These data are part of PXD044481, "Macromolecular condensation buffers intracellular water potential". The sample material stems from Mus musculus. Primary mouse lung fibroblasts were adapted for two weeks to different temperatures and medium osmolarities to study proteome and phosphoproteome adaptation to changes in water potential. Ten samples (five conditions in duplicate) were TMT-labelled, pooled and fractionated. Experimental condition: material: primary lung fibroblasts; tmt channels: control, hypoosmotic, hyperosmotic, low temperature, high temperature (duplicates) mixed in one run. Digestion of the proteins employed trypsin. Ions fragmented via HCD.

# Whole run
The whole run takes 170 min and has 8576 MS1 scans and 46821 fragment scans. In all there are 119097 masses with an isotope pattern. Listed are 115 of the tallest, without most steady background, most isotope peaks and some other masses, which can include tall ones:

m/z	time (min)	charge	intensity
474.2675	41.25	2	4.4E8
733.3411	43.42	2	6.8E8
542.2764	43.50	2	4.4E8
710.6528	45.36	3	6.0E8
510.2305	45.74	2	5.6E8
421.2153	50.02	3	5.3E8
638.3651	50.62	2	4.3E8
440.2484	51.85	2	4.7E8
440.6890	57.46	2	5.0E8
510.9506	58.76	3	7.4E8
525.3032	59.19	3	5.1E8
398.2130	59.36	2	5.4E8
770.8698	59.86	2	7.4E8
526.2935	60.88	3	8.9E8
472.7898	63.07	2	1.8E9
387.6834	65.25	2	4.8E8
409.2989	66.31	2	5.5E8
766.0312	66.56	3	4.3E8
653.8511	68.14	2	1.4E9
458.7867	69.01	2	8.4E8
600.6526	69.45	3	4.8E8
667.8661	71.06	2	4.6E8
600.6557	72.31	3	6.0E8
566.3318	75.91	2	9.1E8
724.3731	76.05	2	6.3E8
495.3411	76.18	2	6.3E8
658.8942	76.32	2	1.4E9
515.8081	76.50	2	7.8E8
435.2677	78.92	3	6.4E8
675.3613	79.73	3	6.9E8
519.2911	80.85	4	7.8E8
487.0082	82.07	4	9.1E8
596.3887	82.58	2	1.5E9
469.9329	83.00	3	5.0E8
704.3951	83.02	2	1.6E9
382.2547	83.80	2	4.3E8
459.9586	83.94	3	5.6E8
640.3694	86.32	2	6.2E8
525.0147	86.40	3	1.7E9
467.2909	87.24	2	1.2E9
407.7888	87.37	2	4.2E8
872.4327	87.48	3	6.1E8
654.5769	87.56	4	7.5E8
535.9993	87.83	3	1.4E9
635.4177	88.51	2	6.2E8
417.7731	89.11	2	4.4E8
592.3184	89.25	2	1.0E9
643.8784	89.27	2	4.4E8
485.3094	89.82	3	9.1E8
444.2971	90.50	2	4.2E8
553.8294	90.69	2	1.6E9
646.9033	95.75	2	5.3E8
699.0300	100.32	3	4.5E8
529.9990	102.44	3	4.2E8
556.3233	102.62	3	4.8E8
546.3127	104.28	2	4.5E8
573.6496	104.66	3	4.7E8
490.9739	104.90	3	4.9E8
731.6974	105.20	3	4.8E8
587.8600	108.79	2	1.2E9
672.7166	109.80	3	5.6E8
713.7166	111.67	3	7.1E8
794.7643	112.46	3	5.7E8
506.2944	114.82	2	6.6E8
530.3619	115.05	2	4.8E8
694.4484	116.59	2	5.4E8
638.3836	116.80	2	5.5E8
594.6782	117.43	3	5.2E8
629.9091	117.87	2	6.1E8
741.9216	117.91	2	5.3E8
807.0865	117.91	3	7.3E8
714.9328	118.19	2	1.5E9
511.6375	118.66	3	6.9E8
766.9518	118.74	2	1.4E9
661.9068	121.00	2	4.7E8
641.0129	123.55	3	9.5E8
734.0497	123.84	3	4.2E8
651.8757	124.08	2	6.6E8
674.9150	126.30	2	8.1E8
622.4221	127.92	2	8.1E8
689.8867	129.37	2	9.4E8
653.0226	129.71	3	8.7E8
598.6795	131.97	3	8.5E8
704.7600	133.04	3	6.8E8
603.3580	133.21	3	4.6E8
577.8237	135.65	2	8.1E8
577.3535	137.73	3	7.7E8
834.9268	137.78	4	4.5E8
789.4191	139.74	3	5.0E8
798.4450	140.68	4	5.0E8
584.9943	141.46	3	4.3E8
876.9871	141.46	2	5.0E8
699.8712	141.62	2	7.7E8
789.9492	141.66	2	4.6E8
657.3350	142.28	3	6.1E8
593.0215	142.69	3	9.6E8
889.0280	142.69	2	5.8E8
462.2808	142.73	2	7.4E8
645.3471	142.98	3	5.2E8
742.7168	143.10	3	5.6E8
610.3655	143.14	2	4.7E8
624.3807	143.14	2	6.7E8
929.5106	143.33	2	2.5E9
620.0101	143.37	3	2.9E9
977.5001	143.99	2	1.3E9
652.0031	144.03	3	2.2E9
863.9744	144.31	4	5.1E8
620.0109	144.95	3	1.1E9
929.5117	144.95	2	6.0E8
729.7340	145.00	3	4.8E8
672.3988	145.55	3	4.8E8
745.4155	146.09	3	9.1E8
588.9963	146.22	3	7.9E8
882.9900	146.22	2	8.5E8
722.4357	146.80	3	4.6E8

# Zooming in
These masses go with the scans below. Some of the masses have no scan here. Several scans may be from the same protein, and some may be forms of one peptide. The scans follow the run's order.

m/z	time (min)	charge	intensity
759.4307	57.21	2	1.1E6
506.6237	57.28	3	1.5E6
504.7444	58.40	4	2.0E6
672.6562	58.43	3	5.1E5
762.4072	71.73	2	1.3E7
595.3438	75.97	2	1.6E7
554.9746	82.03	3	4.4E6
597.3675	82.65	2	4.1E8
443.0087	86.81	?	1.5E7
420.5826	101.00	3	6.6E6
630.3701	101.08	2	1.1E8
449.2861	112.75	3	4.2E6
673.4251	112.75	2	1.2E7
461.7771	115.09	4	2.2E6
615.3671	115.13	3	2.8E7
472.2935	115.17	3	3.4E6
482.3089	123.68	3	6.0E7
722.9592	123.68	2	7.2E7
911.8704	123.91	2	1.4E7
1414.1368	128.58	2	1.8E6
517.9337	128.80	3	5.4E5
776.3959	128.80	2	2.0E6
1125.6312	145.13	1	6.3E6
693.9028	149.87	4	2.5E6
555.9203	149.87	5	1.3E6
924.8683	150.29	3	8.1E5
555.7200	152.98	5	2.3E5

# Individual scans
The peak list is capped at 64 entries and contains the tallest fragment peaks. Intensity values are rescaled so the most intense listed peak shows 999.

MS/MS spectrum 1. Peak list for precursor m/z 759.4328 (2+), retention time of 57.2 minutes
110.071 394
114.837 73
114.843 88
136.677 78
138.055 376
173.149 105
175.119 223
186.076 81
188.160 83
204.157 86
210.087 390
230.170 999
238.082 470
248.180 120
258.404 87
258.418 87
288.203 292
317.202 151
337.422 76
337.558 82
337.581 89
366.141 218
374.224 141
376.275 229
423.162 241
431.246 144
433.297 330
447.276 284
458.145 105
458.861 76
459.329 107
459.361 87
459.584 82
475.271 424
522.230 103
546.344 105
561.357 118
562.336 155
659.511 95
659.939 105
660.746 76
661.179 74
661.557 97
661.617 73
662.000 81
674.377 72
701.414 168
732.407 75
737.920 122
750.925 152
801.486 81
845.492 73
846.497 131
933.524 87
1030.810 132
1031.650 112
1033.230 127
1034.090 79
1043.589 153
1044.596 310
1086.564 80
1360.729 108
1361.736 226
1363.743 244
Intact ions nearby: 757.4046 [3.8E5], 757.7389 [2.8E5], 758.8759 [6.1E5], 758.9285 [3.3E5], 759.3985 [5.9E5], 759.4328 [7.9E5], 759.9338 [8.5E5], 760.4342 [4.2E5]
Best candidate: [TMT6plex]-SGTPTSPVEGK[TMT6plex] - 99%
Peak identities: 230.170 cleaved tag; 317.202 b1; 374.224 b2; 376.275 y1; 433.297 y2; 447.276 a3; 475.271 b3; 562.336 y3; 750.925 p-NH3^2+; 845.492 y6; 1043.589 y8

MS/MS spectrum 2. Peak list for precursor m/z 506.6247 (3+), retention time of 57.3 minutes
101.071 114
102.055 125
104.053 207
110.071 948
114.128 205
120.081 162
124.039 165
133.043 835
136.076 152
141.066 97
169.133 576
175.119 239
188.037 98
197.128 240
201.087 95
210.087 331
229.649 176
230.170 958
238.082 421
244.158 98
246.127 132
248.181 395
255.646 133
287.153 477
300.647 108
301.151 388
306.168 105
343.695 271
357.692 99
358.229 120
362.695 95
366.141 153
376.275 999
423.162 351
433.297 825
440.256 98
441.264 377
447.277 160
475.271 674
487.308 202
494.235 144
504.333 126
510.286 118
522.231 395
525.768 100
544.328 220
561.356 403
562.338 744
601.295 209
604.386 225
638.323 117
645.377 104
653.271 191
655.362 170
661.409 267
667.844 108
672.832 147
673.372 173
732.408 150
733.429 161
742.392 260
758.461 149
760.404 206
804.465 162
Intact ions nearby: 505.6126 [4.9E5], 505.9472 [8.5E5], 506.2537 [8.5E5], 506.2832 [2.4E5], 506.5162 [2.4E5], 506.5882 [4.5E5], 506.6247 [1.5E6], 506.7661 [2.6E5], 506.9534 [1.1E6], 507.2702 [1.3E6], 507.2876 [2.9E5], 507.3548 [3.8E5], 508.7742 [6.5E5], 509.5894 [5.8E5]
Same neutral mass as scan 1, in a different charge state and at about the same time. Recurring here: scan 1's b3, y1, y2 and y3.
Best candidate: [TMT6plex]-SGTPTSPVEGK[TMT6plex] - 99%
Peak identities: 102.055 imm. E; 230.170 cleaved tag; 376.275 y1; 433.297 y2; 447.277 a3; 475.271 b3; 544.328 y3-H2O; 562.338 y3; 645.377 a5; 655.362 b5-H2O; 661.409 y4; 673.372 b5; 732.408 a6; 742.392 b6-H2O; 758.461 y5; 760.404 b6

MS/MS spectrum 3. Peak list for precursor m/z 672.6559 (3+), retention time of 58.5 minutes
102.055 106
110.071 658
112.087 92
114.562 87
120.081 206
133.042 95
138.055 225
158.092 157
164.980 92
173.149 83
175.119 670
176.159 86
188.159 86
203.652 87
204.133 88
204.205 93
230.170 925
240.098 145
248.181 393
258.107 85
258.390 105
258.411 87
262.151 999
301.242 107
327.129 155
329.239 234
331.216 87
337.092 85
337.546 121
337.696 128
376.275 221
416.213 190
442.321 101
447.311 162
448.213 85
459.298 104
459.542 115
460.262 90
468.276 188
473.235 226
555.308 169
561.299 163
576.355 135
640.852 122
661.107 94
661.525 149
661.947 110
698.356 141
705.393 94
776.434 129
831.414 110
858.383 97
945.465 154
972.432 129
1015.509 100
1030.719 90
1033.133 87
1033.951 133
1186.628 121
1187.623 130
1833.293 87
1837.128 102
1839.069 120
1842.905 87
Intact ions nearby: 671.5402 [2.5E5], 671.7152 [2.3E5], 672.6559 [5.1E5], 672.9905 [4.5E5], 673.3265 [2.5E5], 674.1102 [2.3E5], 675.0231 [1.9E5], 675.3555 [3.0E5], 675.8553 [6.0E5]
Best candidate: [TMT6plex]-THSFENVNC[Carbamidomethyl]HLADSR - 99%
Peak identities: 102.055 imm. E; 110.071 imm. H; 112.087 imm. R-NH3; 120.081 imm. F; 133.042 imm. C(cam); 158.092 y1-NH3; 175.119 y1; 230.170 cleaved tag; 262.151 y2; 331.216 b1; 416.213 b5^2+; 448.213 y4; 468.276 b2; 473.235 b6^2+; 555.308 b3; 561.299 y5; 698.356 y6; 831.414 b5; 858.383 y7; 945.465 b6; 972.432 y8

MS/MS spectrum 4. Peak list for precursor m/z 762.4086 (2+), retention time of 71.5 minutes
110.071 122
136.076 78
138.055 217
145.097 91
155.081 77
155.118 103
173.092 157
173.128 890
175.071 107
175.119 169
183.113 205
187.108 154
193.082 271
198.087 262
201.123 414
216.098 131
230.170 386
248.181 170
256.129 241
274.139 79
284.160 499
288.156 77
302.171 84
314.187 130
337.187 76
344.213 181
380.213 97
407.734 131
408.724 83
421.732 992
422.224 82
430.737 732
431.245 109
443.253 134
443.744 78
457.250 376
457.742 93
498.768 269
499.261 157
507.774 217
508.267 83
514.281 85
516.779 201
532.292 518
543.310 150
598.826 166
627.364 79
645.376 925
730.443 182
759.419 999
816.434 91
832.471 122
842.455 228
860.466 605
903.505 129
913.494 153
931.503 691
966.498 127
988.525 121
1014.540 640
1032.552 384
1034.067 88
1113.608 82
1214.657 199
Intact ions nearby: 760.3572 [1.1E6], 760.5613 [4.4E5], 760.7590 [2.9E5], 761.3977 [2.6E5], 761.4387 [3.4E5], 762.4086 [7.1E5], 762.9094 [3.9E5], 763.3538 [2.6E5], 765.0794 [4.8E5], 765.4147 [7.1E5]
Best candidate: [TMT6plex]-NSTLNTATVTVSS - 99%
Peak identities: 175.071 y2-H2O; 193.082 y2; 230.170 cleaved tag; 274.139 y3-H2O; 284.160 internal STL-H2O; 288.156 internal TVS; 302.171 internal STL; 344.213 b1; 431.245 b2; 514.281 b3-H2O; 532.292 b3; 627.364 b4-H2O; 645.376 b4; 759.419 b5; 832.471 a6; 842.455 b6-H2O; 860.466 b6; 903.505 a7; 913.494 b7-H2O; 931.503 b7; 1014.540 b8-H2O; 1032.552 b8; 1113.608 b9-H2O; 1214.657 b10-H2O

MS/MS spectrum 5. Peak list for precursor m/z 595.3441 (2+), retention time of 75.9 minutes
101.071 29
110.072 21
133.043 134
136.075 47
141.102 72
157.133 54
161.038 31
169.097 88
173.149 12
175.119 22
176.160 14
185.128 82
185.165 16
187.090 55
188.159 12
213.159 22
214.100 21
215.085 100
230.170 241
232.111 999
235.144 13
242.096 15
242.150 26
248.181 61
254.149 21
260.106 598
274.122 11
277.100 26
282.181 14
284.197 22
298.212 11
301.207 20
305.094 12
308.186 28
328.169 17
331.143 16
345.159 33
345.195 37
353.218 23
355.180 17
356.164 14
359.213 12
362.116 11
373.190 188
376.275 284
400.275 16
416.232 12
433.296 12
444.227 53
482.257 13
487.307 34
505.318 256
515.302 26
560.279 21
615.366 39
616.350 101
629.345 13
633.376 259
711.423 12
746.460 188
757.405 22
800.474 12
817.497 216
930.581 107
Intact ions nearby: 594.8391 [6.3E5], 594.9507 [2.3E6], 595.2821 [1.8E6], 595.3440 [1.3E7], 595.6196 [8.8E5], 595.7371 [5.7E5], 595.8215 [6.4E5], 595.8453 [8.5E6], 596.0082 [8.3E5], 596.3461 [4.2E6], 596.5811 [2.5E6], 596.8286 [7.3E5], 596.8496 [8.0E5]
Best candidate: C[Carbamidomethyl]VIALQEK[TMT6plex] - 99%
Peak identities: 101.071 imm. Q; 133.043 a1; 157.133 internal IA-CO; 185.128 internal IA; 185.165 internal VI-CO; 213.159 internal VI; 230.170 cleaved tag; 232.111 a2; 242.096 b2-H2O; 242.150 internal LQ; 260.106 b2; 284.197 internal VIA; 298.212 internal IAL; 345.195 a3; 355.180 b3-H2O; 373.190 b3; 376.275 y1; 416.232 a4; 444.227 b4; 487.307 y2-H2O; 505.318 y2; 615.366 y3-H2O; 616.350 y3-NH3; 633.376 y3; 746.460 y4; 800.474 y5-NH3; 817.497 y5; 930.581 y6

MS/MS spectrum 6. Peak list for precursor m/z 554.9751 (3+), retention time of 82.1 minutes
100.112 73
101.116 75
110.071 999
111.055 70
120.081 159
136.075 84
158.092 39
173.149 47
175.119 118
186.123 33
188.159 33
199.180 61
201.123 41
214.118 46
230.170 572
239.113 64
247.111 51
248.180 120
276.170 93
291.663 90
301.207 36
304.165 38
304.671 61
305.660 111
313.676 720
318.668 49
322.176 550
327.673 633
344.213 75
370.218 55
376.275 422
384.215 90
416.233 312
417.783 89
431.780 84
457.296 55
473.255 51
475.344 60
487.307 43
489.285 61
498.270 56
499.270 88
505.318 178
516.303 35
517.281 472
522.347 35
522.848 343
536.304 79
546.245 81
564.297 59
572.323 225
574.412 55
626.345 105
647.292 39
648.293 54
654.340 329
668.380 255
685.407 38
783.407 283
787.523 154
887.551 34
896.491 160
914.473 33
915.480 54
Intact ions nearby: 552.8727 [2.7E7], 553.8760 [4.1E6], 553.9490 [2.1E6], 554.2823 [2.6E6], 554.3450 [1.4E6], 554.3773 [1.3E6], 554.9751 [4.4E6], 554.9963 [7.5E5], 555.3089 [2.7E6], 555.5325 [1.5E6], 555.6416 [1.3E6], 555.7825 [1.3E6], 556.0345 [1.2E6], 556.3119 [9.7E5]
Best candidate: [TMT6plex]-ADTHLIDYEK[TMT6plex] - 99%
Peak identities: 110.071 imm. H; 136.075 imm. Y; 230.170 cleaved tag; 239.113 internal TH; 301.207 b1; 318.668 b4-H2O^2+; 327.673 b4^2+; 376.275 y1; 384.215 b5^2+; 416.233 b2; 487.307 y2-H2O; 489.285 a3; 498.270 b7^2+; 499.270 b3-H2O; 505.318 y2; 517.281 b3; 626.345 a4; 654.340 b4; 668.380 y3; 783.407 y4; 896.491 y5

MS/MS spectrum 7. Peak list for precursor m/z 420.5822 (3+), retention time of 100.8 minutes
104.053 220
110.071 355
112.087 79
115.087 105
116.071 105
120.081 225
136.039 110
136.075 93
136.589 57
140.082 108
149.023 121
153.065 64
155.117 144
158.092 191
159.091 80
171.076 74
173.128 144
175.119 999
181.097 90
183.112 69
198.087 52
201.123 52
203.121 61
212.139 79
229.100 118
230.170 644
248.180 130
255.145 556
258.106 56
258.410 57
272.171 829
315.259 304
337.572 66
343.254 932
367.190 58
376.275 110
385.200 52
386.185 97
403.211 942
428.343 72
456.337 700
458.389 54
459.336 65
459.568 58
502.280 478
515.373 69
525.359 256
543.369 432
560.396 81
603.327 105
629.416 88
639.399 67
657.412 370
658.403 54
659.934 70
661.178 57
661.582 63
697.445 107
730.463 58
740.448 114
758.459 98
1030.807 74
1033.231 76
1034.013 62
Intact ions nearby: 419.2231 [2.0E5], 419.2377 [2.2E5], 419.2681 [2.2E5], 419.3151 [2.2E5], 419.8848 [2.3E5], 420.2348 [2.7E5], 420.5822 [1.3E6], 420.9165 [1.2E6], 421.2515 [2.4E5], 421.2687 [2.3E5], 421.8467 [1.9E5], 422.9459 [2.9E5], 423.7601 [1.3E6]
Best candidate: [TMT6plex]-LLSNTVMPR - 99%
Peak identities: 104.053 imm. M; 112.087 imm. R-NH3; 136.589 y2^2+; 158.092 y1-NH3; 173.128 internal LS-CO; 175.119 y1; 183.112 internal LS-H2O; 201.123 internal LS; 229.100 internal MP; 230.170 cleaved tag; 255.145 y2-NH3; 272.171 y2; 315.259 a1; 343.254 b1; 385.200 y3-H2O; 386.185 y3-NH3; 403.211 y3; 428.343 a2; 456.337 b2; 502.280 y4; 515.373 a3; 525.359 b3-H2O; 543.369 b3; 603.327 y5; 629.416 a4; 639.399 b4-H2O; 657.412 b4; 730.463 a5; 740.448 b5-H2O; 758.459 b5

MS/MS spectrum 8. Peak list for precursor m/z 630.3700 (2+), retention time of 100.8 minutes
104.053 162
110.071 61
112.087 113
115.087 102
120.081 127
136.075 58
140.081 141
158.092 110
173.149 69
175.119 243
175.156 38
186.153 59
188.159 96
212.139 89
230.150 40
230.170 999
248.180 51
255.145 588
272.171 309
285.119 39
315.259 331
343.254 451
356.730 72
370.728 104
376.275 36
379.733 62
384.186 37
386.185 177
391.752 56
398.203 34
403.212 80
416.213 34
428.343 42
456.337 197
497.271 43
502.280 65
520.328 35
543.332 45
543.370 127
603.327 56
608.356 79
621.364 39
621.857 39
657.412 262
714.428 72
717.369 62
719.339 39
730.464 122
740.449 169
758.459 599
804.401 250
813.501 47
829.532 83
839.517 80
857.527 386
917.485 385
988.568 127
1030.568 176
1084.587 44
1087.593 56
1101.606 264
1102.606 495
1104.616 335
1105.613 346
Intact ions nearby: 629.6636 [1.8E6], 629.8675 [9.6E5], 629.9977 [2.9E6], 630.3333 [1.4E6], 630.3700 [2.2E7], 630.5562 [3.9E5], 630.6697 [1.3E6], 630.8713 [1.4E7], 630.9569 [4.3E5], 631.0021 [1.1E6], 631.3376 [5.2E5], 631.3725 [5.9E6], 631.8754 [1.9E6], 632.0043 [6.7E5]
The same neutral mass as scan 7, at another charge and at about the same time. Shared peaks include scan 7's b3, b4, b5, y1, y2, y3, y4 and y5.
Best candidate: [TMT6plex]-LLSNTVMPR - 99%
Peak identities: 104.053 imm. M; 112.087 imm. R-NH3; 158.092 y1-NH3; 175.119 y1; 230.170 cleaved tag; 255.145 y2-NH3; 272.171 y2; 315.259 a1; 343.254 b1; 386.185 y3-NH3; 403.212 y3; 416.213 internal LSNT; 428.343 a2; 456.337 b2; 502.280 y4; 543.370 b3; 603.327 y5; 621.364 p-H2O^2+; 621.857 p-NH3^2+; 657.412 b4; 717.369 y6; 730.464 a5; 740.449 b5-H2O; 758.459 b5; 804.401 y7; 829.532 a6; 839.517 b6-H2O; 857.527 b6; 917.485 y8; 988.568 b7

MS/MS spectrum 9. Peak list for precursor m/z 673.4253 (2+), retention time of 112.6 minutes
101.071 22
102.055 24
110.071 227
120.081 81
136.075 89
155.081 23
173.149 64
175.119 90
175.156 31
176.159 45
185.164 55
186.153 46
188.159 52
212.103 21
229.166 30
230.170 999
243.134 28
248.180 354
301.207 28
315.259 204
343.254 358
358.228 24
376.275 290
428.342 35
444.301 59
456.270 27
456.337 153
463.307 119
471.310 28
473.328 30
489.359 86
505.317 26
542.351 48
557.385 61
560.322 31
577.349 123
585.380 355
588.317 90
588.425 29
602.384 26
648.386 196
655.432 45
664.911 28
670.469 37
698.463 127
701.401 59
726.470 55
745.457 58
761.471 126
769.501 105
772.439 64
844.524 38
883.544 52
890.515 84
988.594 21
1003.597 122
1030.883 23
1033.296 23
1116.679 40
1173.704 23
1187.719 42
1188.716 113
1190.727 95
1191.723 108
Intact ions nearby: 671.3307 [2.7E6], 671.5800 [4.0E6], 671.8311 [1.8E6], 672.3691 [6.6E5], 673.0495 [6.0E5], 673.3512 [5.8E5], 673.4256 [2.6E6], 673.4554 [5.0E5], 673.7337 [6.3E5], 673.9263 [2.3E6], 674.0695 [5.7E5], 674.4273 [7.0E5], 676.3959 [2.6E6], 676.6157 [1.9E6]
Best candidate: [TMT6plex]-LLEIANSK[TMT6plex] - 99%
Peak identities: 102.055 imm. E; 230.170 cleaved tag; 243.134 internal LE; 315.259 a1; 343.254 b1; 376.275 y1; 428.342 a2; 456.337 b2; 463.307 y2; 557.385 a3; 560.322 y3-NH3; 577.349 y3; 585.380 b3; 648.386 y4; 664.911 p-NH3^2+; 670.469 a4; 698.463 b4; 761.471 y5; 769.501 b5; 883.544 b6; 890.515 y6; 1003.597 y7

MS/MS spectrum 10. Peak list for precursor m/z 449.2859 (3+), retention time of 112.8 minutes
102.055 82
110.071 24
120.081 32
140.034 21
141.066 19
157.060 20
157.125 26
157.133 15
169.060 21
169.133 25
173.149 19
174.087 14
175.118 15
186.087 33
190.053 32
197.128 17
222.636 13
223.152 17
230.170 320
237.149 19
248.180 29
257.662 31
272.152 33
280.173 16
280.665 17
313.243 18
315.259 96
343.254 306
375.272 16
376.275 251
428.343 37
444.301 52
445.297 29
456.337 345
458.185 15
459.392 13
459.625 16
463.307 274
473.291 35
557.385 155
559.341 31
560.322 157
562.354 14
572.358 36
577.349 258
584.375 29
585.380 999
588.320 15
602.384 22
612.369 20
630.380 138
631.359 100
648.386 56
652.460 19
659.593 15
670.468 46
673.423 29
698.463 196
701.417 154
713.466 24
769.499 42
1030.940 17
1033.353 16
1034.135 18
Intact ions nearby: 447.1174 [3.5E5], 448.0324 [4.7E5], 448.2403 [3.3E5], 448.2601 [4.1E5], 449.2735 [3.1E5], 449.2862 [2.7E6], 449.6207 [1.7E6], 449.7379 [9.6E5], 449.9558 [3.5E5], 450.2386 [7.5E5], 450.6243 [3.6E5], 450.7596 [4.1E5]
The same neutral mass as scan 9, at another charge and at about the same time. Recurring here: that scan's b2, b3, b4, b5, y1, y2, y3 and y4.
Best candidate: [TMT6plex]-LLEIANSK[TMT6plex] - 99%
Peak identities: 102.055 imm. E; 186.087 internal AN; 223.152 y2-H2O^2+; 230.170 cleaved tag; 280.173 y3-H2O^2+; 280.665 y3-NH3^2+; 315.259 a1; 343.254 b1; 376.275 y1; 428.343 a2; 445.297 y2-H2O; 456.337 b2; 463.307 y2; 557.385 a3; 559.341 y3-H2O; 560.322 y3-NH3; 577.349 y3; 585.380 b3; 630.380 y4-H2O; 631.359 y4-NH3; 648.386 y4; 670.468 a4; 673.423 p^2+; 698.463 b4; 769.499 b5

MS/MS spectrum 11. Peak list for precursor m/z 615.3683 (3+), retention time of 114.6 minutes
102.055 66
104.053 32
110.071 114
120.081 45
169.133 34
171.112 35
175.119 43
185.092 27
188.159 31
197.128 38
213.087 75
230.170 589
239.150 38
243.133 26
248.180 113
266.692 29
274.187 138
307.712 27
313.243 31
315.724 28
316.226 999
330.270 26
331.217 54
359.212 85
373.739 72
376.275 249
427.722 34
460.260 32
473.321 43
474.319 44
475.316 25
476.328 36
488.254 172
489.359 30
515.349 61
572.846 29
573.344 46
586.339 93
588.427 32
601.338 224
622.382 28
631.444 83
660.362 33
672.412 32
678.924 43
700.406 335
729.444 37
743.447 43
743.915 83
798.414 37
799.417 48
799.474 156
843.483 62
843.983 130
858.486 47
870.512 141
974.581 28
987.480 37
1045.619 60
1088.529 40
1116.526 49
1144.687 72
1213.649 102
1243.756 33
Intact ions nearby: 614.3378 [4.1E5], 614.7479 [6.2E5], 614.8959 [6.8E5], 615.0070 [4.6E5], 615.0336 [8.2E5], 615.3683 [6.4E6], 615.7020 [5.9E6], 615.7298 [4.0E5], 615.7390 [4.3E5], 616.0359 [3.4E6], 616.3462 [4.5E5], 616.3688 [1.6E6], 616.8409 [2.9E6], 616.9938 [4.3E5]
Best candidate: [TMT6plex]-EELVVAVEDVRK[TMT6plex] - 99%
Peak identities: 102.055 imm. E; 171.112 internal VA; 230.170 cleaved tag; 243.133 internal EL; 266.692 y2^2+; 307.712 y3-NH3^2+; 316.226 y3^2+; 331.217 a1; 359.212 b1; 373.739 y4^2+; 376.275 y1; 460.260 a2; 488.254 b2; 515.349 y2-NH3; 572.846 y8^2+; 573.344 a3; 601.338 b3; 622.382 y9^2+; 631.444 y3; 672.412 a4; 678.924 y10^2+; 700.406 b4; 729.444 y4-NH3; 743.447 y11^2+; 799.474 b5; 858.486 y5-NH3; 870.512 b6; 974.581 y6; 1045.619 y7; 1144.687 y8; 1213.649 b9; 1243.756 y9

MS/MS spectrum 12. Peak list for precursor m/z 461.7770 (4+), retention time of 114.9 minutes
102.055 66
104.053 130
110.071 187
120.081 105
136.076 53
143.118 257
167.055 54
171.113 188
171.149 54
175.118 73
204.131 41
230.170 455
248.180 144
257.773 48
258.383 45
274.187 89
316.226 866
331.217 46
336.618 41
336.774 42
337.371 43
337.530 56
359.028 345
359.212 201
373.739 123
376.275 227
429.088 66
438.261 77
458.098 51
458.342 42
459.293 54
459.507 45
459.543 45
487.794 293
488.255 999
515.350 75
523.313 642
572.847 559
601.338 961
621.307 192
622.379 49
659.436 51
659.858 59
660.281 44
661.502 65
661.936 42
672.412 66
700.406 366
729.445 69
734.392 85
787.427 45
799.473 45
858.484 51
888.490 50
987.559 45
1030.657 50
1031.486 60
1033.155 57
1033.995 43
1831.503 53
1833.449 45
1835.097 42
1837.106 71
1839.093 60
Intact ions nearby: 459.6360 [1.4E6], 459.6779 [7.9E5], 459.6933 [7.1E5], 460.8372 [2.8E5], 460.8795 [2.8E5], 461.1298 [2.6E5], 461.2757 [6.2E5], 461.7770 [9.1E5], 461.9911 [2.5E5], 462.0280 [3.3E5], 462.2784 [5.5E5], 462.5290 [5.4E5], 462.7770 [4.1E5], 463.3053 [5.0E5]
The same neutral mass as scan 11, in a different charge state and at about the same time. Recurring here: that scan's b3, b4, b5, y1, y3^2+, y4^2+, y8^2+ and y9^2+.
Best candidate: [TMT6plex]-EELVVAVEDVRK[TMT6plex] - 99%
Peak identities: 102.055 imm. E; 143.118 internal VA-CO; 171.113 internal VA; 230.170 cleaved tag; 316.226 y3^2+; 331.217 a1; 359.212 b1; 373.739 y4^2+; 376.275 y1; 438.261 y5^2+; 487.794 y6^2+; 488.255 b2; 515.350 y2-NH3; 523.313 y7^2+; 572.847 y8^2+; 601.338 b3; 622.379 y9^2+; 672.412 a4; 700.406 b4; 729.445 y4-NH3; 799.473 b5; 858.484 y5-NH3

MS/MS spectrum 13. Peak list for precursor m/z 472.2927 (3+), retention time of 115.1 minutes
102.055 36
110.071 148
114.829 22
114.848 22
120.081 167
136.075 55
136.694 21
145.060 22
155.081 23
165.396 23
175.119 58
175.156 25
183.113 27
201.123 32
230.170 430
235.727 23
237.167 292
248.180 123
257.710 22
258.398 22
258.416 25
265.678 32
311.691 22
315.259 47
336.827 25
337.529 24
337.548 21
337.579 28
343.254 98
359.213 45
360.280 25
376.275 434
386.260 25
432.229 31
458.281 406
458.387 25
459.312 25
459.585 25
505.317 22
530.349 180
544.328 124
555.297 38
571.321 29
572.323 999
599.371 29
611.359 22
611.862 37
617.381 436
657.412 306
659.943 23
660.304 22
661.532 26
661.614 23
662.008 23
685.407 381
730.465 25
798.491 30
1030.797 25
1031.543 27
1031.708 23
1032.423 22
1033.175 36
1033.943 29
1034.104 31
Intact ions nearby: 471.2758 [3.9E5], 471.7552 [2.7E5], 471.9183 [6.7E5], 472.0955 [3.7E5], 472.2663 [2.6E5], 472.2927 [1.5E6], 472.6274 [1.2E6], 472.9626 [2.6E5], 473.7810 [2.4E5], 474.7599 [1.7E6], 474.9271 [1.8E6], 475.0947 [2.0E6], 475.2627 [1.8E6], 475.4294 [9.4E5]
Best candidate: [TMT6plex]-LDNILSGPK[TMT6plex] - 99%
Peak identities: 145.060 internal SG; 155.081 internal GP; 183.113 internal LS-H2O; 201.123 internal LS; 230.170 cleaved tag; 237.167 y2^2+; 265.678 y3^2+; 315.259 a1; 343.254 b1; 376.275 y1; 458.281 b2; 530.349 y3; 544.328 a3; 555.297 b3-NH3; 572.323 b3; 599.371 y4-H2O; 617.381 y4; 657.412 a4; 685.407 b4; 730.465 y5; 798.491 b5

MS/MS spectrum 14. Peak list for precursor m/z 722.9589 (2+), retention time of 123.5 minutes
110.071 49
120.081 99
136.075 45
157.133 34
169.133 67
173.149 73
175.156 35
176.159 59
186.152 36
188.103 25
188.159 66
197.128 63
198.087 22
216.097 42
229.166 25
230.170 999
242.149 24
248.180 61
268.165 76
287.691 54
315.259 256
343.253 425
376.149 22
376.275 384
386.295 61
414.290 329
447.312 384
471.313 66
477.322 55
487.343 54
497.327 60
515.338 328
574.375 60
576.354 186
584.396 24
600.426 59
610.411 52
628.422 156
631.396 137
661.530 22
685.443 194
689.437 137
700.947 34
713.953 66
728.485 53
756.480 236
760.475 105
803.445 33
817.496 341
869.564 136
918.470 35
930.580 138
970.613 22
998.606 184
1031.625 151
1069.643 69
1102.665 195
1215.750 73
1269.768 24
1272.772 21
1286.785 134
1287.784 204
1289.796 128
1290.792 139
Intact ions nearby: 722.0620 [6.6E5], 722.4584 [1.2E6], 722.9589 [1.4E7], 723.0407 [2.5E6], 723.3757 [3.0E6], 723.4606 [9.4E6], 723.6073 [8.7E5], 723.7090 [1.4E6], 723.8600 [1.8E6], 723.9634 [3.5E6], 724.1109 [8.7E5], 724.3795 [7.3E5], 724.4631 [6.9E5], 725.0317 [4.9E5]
Best candidate: [TMT6plex]-LATLGALEAK[TMT6plex] - 99%
Peak identities: 230.170 cleaved tag; 242.149 internal LGA; 315.259 a1; 343.253 b1; 376.275 y1; 386.295 a2; 414.290 b2; 447.312 y2; 487.343 a3; 497.327 b3-H2O; 515.338 b3; 576.354 y3; 600.426 a4; 610.411 b4-H2O; 628.422 b4; 685.443 b5; 689.437 y4; 713.953 p-H2O^2+; 728.485 a6; 756.480 b6; 760.475 y5; 817.496 y6; 869.564 b7; 930.580 y7; 970.613 a8; 998.606 b8; 1031.625 y8; 1069.643 b9; 1102.665 y9

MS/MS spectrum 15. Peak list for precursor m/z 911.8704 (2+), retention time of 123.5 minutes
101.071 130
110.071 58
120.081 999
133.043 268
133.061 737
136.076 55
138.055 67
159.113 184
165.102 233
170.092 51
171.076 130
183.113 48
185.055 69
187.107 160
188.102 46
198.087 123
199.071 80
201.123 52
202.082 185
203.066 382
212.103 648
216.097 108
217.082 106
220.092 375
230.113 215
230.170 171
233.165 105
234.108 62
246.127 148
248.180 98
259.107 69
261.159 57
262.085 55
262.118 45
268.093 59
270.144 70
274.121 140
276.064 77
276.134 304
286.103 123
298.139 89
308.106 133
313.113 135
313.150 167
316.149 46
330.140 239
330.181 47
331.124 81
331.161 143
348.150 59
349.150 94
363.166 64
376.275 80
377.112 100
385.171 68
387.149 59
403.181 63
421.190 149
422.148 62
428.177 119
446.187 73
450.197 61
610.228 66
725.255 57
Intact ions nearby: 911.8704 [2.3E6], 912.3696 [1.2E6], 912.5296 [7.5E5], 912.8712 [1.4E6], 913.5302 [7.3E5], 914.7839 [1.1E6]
Best candidate: no confident match

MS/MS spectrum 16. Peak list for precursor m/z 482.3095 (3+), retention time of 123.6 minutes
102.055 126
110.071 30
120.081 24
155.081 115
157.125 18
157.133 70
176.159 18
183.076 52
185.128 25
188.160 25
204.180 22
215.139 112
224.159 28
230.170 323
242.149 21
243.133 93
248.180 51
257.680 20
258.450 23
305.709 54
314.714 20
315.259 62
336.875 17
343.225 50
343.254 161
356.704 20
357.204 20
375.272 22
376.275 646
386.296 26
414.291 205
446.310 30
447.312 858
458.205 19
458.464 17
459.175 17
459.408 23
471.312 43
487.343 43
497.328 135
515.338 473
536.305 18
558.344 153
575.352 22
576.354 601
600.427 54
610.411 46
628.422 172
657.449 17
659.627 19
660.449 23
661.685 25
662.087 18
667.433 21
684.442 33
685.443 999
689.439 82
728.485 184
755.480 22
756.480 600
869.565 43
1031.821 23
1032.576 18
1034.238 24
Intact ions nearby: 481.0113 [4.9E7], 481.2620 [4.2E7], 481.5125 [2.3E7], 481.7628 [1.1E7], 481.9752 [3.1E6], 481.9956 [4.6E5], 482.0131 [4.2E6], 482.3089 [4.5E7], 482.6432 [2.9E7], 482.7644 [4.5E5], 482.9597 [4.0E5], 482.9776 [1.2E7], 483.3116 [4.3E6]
The same neutral mass as scan 14, in a different charge state and at about the same time. Recurring here: that scan's b4, b5, b6, b7, y1, y2, y3 and y4.
Best candidate: [TMT6plex]-LATLGALEAK[TMT6plex] - 99%
Peak identities: 102.055 imm. E; 157.133 internal AL-CO; 185.128 internal AL; 215.139 internal TL; 224.159 y2^2+; 230.170 cleaved tag; 242.149 internal LGA; 243.133 internal LE; 315.259 a1; 343.254 b1; 376.275 y1; 386.296 a2; 414.291 b2; 447.312 y2; 487.343 a3; 497.328 b3-H2O; 515.338 b3; 558.344 y3-H2O; 576.354 y3; 600.427 a4; 610.411 b4-H2O; 628.422 b4; 657.449 a5; 667.433 b5-H2O; 685.443 b5; 689.439 y4; 728.485 a6; 756.480 b6; 869.565 b7

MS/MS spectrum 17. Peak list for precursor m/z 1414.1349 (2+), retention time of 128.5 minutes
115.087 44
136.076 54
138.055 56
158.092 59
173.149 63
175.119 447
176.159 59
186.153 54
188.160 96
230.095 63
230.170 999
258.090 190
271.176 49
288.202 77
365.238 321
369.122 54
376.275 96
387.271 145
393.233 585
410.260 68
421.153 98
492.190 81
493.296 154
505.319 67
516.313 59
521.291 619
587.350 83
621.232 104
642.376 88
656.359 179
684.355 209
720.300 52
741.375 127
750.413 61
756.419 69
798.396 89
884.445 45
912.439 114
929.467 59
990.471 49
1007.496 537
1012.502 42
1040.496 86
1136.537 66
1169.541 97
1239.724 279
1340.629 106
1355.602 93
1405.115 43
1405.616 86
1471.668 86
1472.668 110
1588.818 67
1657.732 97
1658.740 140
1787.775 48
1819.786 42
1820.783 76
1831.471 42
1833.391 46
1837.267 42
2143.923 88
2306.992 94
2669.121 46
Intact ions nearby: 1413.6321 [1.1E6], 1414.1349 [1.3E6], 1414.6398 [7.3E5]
Best candidate: [TMT6plex]-YQYGGNQEGEMGFEPC[Carbamidomethyl]YAEVLR via the M+1 peak - 99%
Peak identities: 136.076 imm. Y; 158.092 y1-NH3; 175.119 y1; 230.095 internal PC[Carbamidomethyl]-CO; 230.170 cleaved tag; 258.090 internal PC[Carbamidomethyl]; 271.176 y2-NH3; 288.202 y2; 365.238 a1; 387.271 y3; 393.233 b1; 421.153 internal PC[Carbamidomethyl]Y; 492.190 internal PC[Carbamidomethyl]YA; 493.296 a2; 516.313 y4; 521.291 b2; 587.350 y5; 621.232 internal PC[Carbamidomethyl]YAE; 656.359 a3; 684.355 b3; 720.300 internal PC[Carbamidomethyl]YAEV; 741.375 b4; 750.413 y6; 798.396 b5; 884.445 a6; 912.439 b6; 990.471 y8-NH3; 1007.496 y8; 1012.502 a7; 1040.496 b7; 1136.537 y9; 1169.541 b8; 1340.629 y11; 1355.602 b10; 1405.115 p-NH3^2+; 1405.616 p-NH3^2+ isotope; 1471.668 y12; 1472.668 y12 isotope; 1657.732 y14; 1658.740 y14 isotope; 1819.786 b14; 1820.783 b14 isotope

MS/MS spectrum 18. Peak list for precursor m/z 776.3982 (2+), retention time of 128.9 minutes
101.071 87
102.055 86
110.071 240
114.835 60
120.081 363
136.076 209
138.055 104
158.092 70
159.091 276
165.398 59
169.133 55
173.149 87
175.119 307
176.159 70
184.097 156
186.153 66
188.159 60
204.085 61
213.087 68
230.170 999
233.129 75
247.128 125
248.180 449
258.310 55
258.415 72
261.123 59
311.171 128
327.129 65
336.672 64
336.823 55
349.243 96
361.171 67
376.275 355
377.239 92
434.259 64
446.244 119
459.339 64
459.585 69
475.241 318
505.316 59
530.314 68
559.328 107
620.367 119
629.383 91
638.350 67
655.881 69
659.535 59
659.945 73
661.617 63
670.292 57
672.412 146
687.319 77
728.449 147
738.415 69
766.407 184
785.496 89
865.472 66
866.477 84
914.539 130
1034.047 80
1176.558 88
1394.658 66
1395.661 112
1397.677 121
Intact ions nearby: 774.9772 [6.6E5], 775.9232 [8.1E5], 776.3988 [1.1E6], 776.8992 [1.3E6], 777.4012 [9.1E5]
Best candidate: [TMT6plex]-FGFGQVPDNWR - 99%
Peak identities: 101.071 imm. Q; 120.081 imm. F; 158.092 y1-NH3; 159.091 imm. W; 175.119 y1; 230.170 cleaved tag; 327.129 internal PDN; 349.243 a1; 377.239 b1; 434.259 b2; 475.241 y3; 638.350 b4; 670.292 y5-NH3; 687.319 y5; 738.415 a5; 766.407 b5; 865.472 b6

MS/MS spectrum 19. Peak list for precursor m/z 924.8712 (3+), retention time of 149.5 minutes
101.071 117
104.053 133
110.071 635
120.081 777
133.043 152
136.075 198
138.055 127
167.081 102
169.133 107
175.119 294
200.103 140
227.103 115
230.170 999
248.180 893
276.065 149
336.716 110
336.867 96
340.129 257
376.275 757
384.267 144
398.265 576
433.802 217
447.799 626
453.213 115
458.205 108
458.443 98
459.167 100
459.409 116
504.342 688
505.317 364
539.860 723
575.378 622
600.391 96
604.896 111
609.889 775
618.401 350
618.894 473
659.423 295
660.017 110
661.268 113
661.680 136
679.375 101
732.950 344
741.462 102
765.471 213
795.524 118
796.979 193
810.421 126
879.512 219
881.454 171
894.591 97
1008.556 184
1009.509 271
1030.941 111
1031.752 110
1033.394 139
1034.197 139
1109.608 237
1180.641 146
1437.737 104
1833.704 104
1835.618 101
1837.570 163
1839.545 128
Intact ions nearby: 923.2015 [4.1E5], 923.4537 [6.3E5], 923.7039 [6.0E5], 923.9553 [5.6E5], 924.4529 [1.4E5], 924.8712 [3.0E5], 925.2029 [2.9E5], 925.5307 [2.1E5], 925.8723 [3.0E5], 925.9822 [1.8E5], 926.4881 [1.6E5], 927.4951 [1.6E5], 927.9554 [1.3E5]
Best candidate: [TMT6plex]-K[TMT6plex]AHVLAASVEQATENFLEK[TMT6plex] - 90%
Peak identities: 101.071 imm. Q; 110.071 imm. H; 120.081 imm. F; 200.103 internal QA; 230.170 cleaved tag; 376.275 y1; 398.265 b3^2+; 447.799 b4^2+; 504.342 b5^2+; 505.317 y2; 539.860 b6^2+; 575.378 b7^2+; 600.391 y3-H2O; 609.889 b8-H2O^2+; 618.401 y3; 618.894 b8^2+; 659.423 b9-H2O^2+; 732.950 b10^2+; 765.471 y4; 795.524 b3; 796.979 b11^2+; 879.512 y5; 894.591 b4; 1008.556 y6; 1109.608 y7; 1180.641 y8; 1437.737 y10

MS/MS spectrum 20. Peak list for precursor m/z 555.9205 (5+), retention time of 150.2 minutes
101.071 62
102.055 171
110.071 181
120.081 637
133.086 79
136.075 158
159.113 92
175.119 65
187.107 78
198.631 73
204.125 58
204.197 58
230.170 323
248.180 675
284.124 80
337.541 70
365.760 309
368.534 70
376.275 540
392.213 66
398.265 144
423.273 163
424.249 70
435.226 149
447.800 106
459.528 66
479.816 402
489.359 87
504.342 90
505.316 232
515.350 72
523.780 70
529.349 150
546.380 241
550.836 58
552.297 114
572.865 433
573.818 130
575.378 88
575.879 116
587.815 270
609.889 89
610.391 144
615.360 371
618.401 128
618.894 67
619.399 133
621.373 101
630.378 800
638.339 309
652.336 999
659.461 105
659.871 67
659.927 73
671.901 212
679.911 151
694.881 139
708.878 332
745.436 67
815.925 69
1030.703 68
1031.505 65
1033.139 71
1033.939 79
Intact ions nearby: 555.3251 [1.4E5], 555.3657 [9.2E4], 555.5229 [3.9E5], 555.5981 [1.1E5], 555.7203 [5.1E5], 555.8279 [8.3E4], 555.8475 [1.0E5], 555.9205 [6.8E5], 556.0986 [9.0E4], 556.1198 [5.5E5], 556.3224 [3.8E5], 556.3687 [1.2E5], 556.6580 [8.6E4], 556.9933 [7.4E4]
Best candidate: [TMT6plex]-K[TMT6plex]AHVLAASVEQATEN[Deamidated]FLEK[TMT6plex] via the M+2 peak - 45% / [TMT6plex]-K[TMT6plex]AHVLAASVEQ[Deamidated]ATENFLEK[TMT6plex] via the M+2 peak - 30%
Peak identities for the leading candidate: 101.071 imm. Q; 102.055 imm. E; 110.071 imm. H; 120.081 imm. F; 230.170 cleaved tag; 376.275 y1; 398.265 b3^2+; 447.800 b4^2+; 504.342 b5^2+; 505.316 y2; 575.378 b7^2+; 575.879 b7^2+ isotope; 609.889 b8-H2O^2+; 610.391 b8-H2O^2+ isotope; 618.401 y3; 618.894 b8^2+; 619.399 b8^2+ isotope

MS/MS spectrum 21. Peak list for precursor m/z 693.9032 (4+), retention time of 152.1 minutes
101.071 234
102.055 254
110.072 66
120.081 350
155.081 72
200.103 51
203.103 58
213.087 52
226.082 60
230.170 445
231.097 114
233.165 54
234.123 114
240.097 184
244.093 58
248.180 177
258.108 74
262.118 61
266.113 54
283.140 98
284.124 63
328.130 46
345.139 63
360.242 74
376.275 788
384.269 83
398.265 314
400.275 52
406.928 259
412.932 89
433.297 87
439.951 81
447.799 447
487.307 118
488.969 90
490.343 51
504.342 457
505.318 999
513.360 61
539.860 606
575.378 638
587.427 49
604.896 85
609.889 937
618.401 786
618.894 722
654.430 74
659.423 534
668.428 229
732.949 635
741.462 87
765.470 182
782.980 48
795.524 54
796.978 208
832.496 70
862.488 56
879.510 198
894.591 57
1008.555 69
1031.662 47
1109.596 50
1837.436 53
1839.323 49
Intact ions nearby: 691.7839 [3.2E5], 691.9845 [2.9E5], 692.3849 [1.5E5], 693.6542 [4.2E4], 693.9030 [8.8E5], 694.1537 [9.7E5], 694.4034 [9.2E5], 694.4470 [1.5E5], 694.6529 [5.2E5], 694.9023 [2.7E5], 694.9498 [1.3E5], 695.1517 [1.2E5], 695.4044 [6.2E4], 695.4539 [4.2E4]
The same neutral mass as scan 19, at another charge, but 3 min later. The peaks in common include scan 19's b11^2+, y1, y2, y3, y4, y5, y6 and y7.
Best candidate: [TMT6plex]-K[TMT6plex]AHVLAASVEQATENFLEK[TMT6plex] - 99%
Peak identities: 101.071 imm. Q; 102.055 imm. E; 110.072 imm. H; 120.081 imm. F; 200.103 internal QA; 203.103 internal TE-CO; 213.087 internal TE-H2O; 226.082 internal EN-H2O; 230.170 cleaved tag; 231.097 internal TE; 234.123 internal NF-CO; 240.097 internal EQ-H2O; 244.093 internal EN; 258.108 internal EQ; 262.118 internal NF; 345.139 internal TEN; 360.242 b6^3+; 376.275 y1; 398.265 b3^2+; 412.932 b8^3+; 447.799 b4^2+; 487.307 y2-H2O; 488.969 b10^3+; 504.342 b5^2+; 505.318 y2; 539.860 b6^2+; 575.378 b7^2+; 587.427 b1; 609.889 b8-H2O^2+; 618.401 y3; 618.894 b8^2+; 659.423 b9-H2O^2+; 668.428 b9^2+; 732.949 b10^2+; 765.470 y4; 795.524 b3; 796.978 b11^2+; 832.496 b12^2+; 862.488 y5-NH3; 879.510 y5; 894.591 b4; 1008.555 y6; 1109.596 y7

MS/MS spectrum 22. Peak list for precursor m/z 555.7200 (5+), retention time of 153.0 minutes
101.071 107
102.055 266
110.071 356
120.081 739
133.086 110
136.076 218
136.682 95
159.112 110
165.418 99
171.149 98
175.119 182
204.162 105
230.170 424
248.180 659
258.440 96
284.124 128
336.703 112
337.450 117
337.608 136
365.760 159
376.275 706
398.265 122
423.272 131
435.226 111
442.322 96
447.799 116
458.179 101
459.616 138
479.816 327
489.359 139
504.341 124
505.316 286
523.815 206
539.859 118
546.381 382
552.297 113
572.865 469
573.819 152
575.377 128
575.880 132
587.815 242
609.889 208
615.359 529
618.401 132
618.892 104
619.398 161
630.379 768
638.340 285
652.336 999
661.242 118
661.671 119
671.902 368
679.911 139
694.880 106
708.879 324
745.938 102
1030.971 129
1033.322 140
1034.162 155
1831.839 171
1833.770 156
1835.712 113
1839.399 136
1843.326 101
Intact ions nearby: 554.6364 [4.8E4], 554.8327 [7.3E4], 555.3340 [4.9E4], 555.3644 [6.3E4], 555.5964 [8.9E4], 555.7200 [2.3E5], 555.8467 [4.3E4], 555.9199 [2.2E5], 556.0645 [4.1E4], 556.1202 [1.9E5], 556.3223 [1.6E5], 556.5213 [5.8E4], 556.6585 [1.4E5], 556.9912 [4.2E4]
Best candidate: [TMT6plex]-K[TMT6plex]AHVLAASVEQATEN[Deamidated]FLEK[TMT6plex] via the M+1 peak - 50% / [TMT6plex]-K[TMT6plex]AHVLAASVEQ[Deamidated]ATENFLEK[TMT6plex] via the M+1 peak - 35% / [TMT6plex]-K[TMT6plex]AHVLAASVEQATENFLEK[TMT6plex] via the M+2 peak - 5%
The extra dalton could be deamidation or an isotope peak.
Peak identities for the leading candidate: 101.071 imm. Q; 102.055 imm. E; 110.071 imm. H; 120.081 imm. F; 230.170 cleaved tag; 376.275 y1; 398.265 b3^2+; 447.799 b4^2+; 504.341 b5^2+; 505.316 y2; 539.859 b6^2+; 575.377 b7^2+; 575.880 b7^2+ isotope; 609.889 b8-H2O^2+; 618.401 y3; 618.892 b8^2+; 619.398 b8^2+ isotope

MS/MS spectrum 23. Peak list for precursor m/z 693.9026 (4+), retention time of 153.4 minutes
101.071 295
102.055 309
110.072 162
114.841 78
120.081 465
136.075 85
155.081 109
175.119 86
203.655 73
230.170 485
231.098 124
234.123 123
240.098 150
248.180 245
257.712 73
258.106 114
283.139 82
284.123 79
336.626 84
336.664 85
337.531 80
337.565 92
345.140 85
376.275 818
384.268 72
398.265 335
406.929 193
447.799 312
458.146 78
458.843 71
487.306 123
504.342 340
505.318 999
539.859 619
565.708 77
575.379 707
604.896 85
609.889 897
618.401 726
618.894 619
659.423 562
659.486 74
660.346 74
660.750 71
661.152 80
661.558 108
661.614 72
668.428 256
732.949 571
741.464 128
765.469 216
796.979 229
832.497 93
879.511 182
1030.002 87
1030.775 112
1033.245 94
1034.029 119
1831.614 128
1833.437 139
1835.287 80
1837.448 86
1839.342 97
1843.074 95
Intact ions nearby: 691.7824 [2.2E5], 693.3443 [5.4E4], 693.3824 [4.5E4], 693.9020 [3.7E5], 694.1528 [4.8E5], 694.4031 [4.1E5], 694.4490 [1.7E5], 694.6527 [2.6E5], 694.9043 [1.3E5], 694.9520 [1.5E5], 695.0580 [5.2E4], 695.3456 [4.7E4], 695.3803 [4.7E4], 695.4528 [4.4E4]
The same precursor as scan 21. Shared peaks include scan 21's b10^2+, b11^2+, b12^2+, y1, y2, y3, y4 and y5.
Best candidate: [TMT6plex]-K[TMT6plex]AHVLAASVEQATENFLEK[TMT6plex] - 99%
Peak identities: 101.071 imm. Q; 102.055 imm. E; 110.072 imm. H; 120.081 imm. F; 230.170 cleaved tag; 231.098 internal TE; 240.098 internal EQ-H2O; 258.106 internal EQ; 345.140 internal TEN; 376.275 y1; 398.265 b3^2+; 447.799 b4^2+; 487.306 y2-H2O; 504.342 b5^2+; 505.318 y2; 539.859 b6^2+; 575.379 b7^2+; 609.889 b8-H2O^2+; 618.401 y3; 618.894 b8^2+; 659.423 b9-H2O^2+; 668.428 b9^2+; 732.949 b10^2+; 765.469 y4; 796.979 b11^2+; 832.497 b12^2+; 879.511 y5

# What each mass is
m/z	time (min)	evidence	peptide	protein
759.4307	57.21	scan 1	[TMT6plex]-SGTPTSPVEGK[TMT6plex]	Rrp1b
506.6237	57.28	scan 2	[TMT6plex]-SGTPTSPVEGK[TMT6plex]	Rrp1b
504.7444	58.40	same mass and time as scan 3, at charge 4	[TMT6plex]-THSFENVNC[Carbamidomethyl]HLADSR	Dennd4c
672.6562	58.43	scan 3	[TMT6plex]-THSFENVNC[Carbamidomethyl]HLADSR	Dennd4c
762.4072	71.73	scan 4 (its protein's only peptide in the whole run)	[TMT6plex]-NSTLNTATVTVSS	Nrbp1 (rests on one peptide)
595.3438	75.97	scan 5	C[Carbamidomethyl]VIALQEK[TMT6plex]	Ctnna1
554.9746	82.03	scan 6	[TMT6plex]-ADTHLIDYEK[TMT6plex]	Entpd5
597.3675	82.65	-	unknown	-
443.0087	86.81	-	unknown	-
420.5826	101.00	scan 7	[TMT6plex]-LLSNTVMPR	Ctnna1
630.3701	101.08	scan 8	[TMT6plex]-LLSNTVMPR	Ctnna1
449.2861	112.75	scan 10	[TMT6plex]-LLEIANSK[TMT6plex]	Rrp1b
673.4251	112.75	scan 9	[TMT6plex]-LLEIANSK[TMT6plex]	Rrp1b
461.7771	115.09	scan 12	[TMT6plex]-EELVVAVEDVRK[TMT6plex]	Ctnna1
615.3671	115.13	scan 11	[TMT6plex]-EELVVAVEDVRK[TMT6plex]	Ctnna1
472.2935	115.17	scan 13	[TMT6plex]-LDNILSGPK[TMT6plex]	Dennd4c
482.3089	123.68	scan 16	[TMT6plex]-LATLGALEAK[TMT6plex]	Entpd5
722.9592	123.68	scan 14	[TMT6plex]-LATLGALEAK[TMT6plex]	Entpd5
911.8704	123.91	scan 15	unknown	-
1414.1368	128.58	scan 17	[TMT6plex]-YQYGGNQEGEMGFEPC[Carbamidomethyl]YAEVLR via the M+1 peak	Entpd5
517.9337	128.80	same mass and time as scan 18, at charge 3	[TMT6plex]-FGFGQVPDNWR	Loxl1
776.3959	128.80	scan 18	[TMT6plex]-FGFGQVPDNWR	Loxl1
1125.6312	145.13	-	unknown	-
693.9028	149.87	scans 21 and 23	[TMT6plex]-K[TMT6plex]AHVLAASVEQATENFLEK[TMT6plex]	Ctnna1
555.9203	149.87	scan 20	[TMT6plex]-K[TMT6plex]AHVLAASVEQATEN[Deamidated]FLEK[TMT6plex] via the M+2 peak (only a guess)	Ctnna1, if the peptide is right
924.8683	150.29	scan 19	[TMT6plex]-K[TMT6plex]AHVLAASVEQATENFLEK[TMT6plex]	Ctnna1
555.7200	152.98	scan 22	[TMT6plex]-K[TMT6plex]AHVLAASVEQATEN[Deamidated]FLEK[TMT6plex] via the M+1 peak (uncertain)	Ctnna1

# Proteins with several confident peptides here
- Scans 1, 2, 9 and 10: 2 peptides of Ribosomal RNA processing protein 1 homolog B (Rrp1b, Q91YK2). These scans cover residues 300-307 and 523-533 of its 724 residues.
- Scans 3 and 13: 2 peptides of DENN domain-containing protein 4C (Dennd4c, A6H8H2). These scans cover residues 1094-1108 and 1346-1354 of its 1906 residues.
- Scans 5, 7, 8, 11, 12, 19, 21, 22 and 23: 4 peptides of Catenin alpha-1 (Ctnna1, P26231). These scans cover residues 57-75, 88-99, 526-533 and 578-586 of its 906 residues. Scan 20 may belong here too.
- Scans 6, 14, 16 and 17: 3 peptides of Ectonucleoside triphosphate diphosphohydrolase 5 (Entpd5, Q9WUZ9). These scans cover residues 251-260, 287-308 and 336-345 of its 427 residues.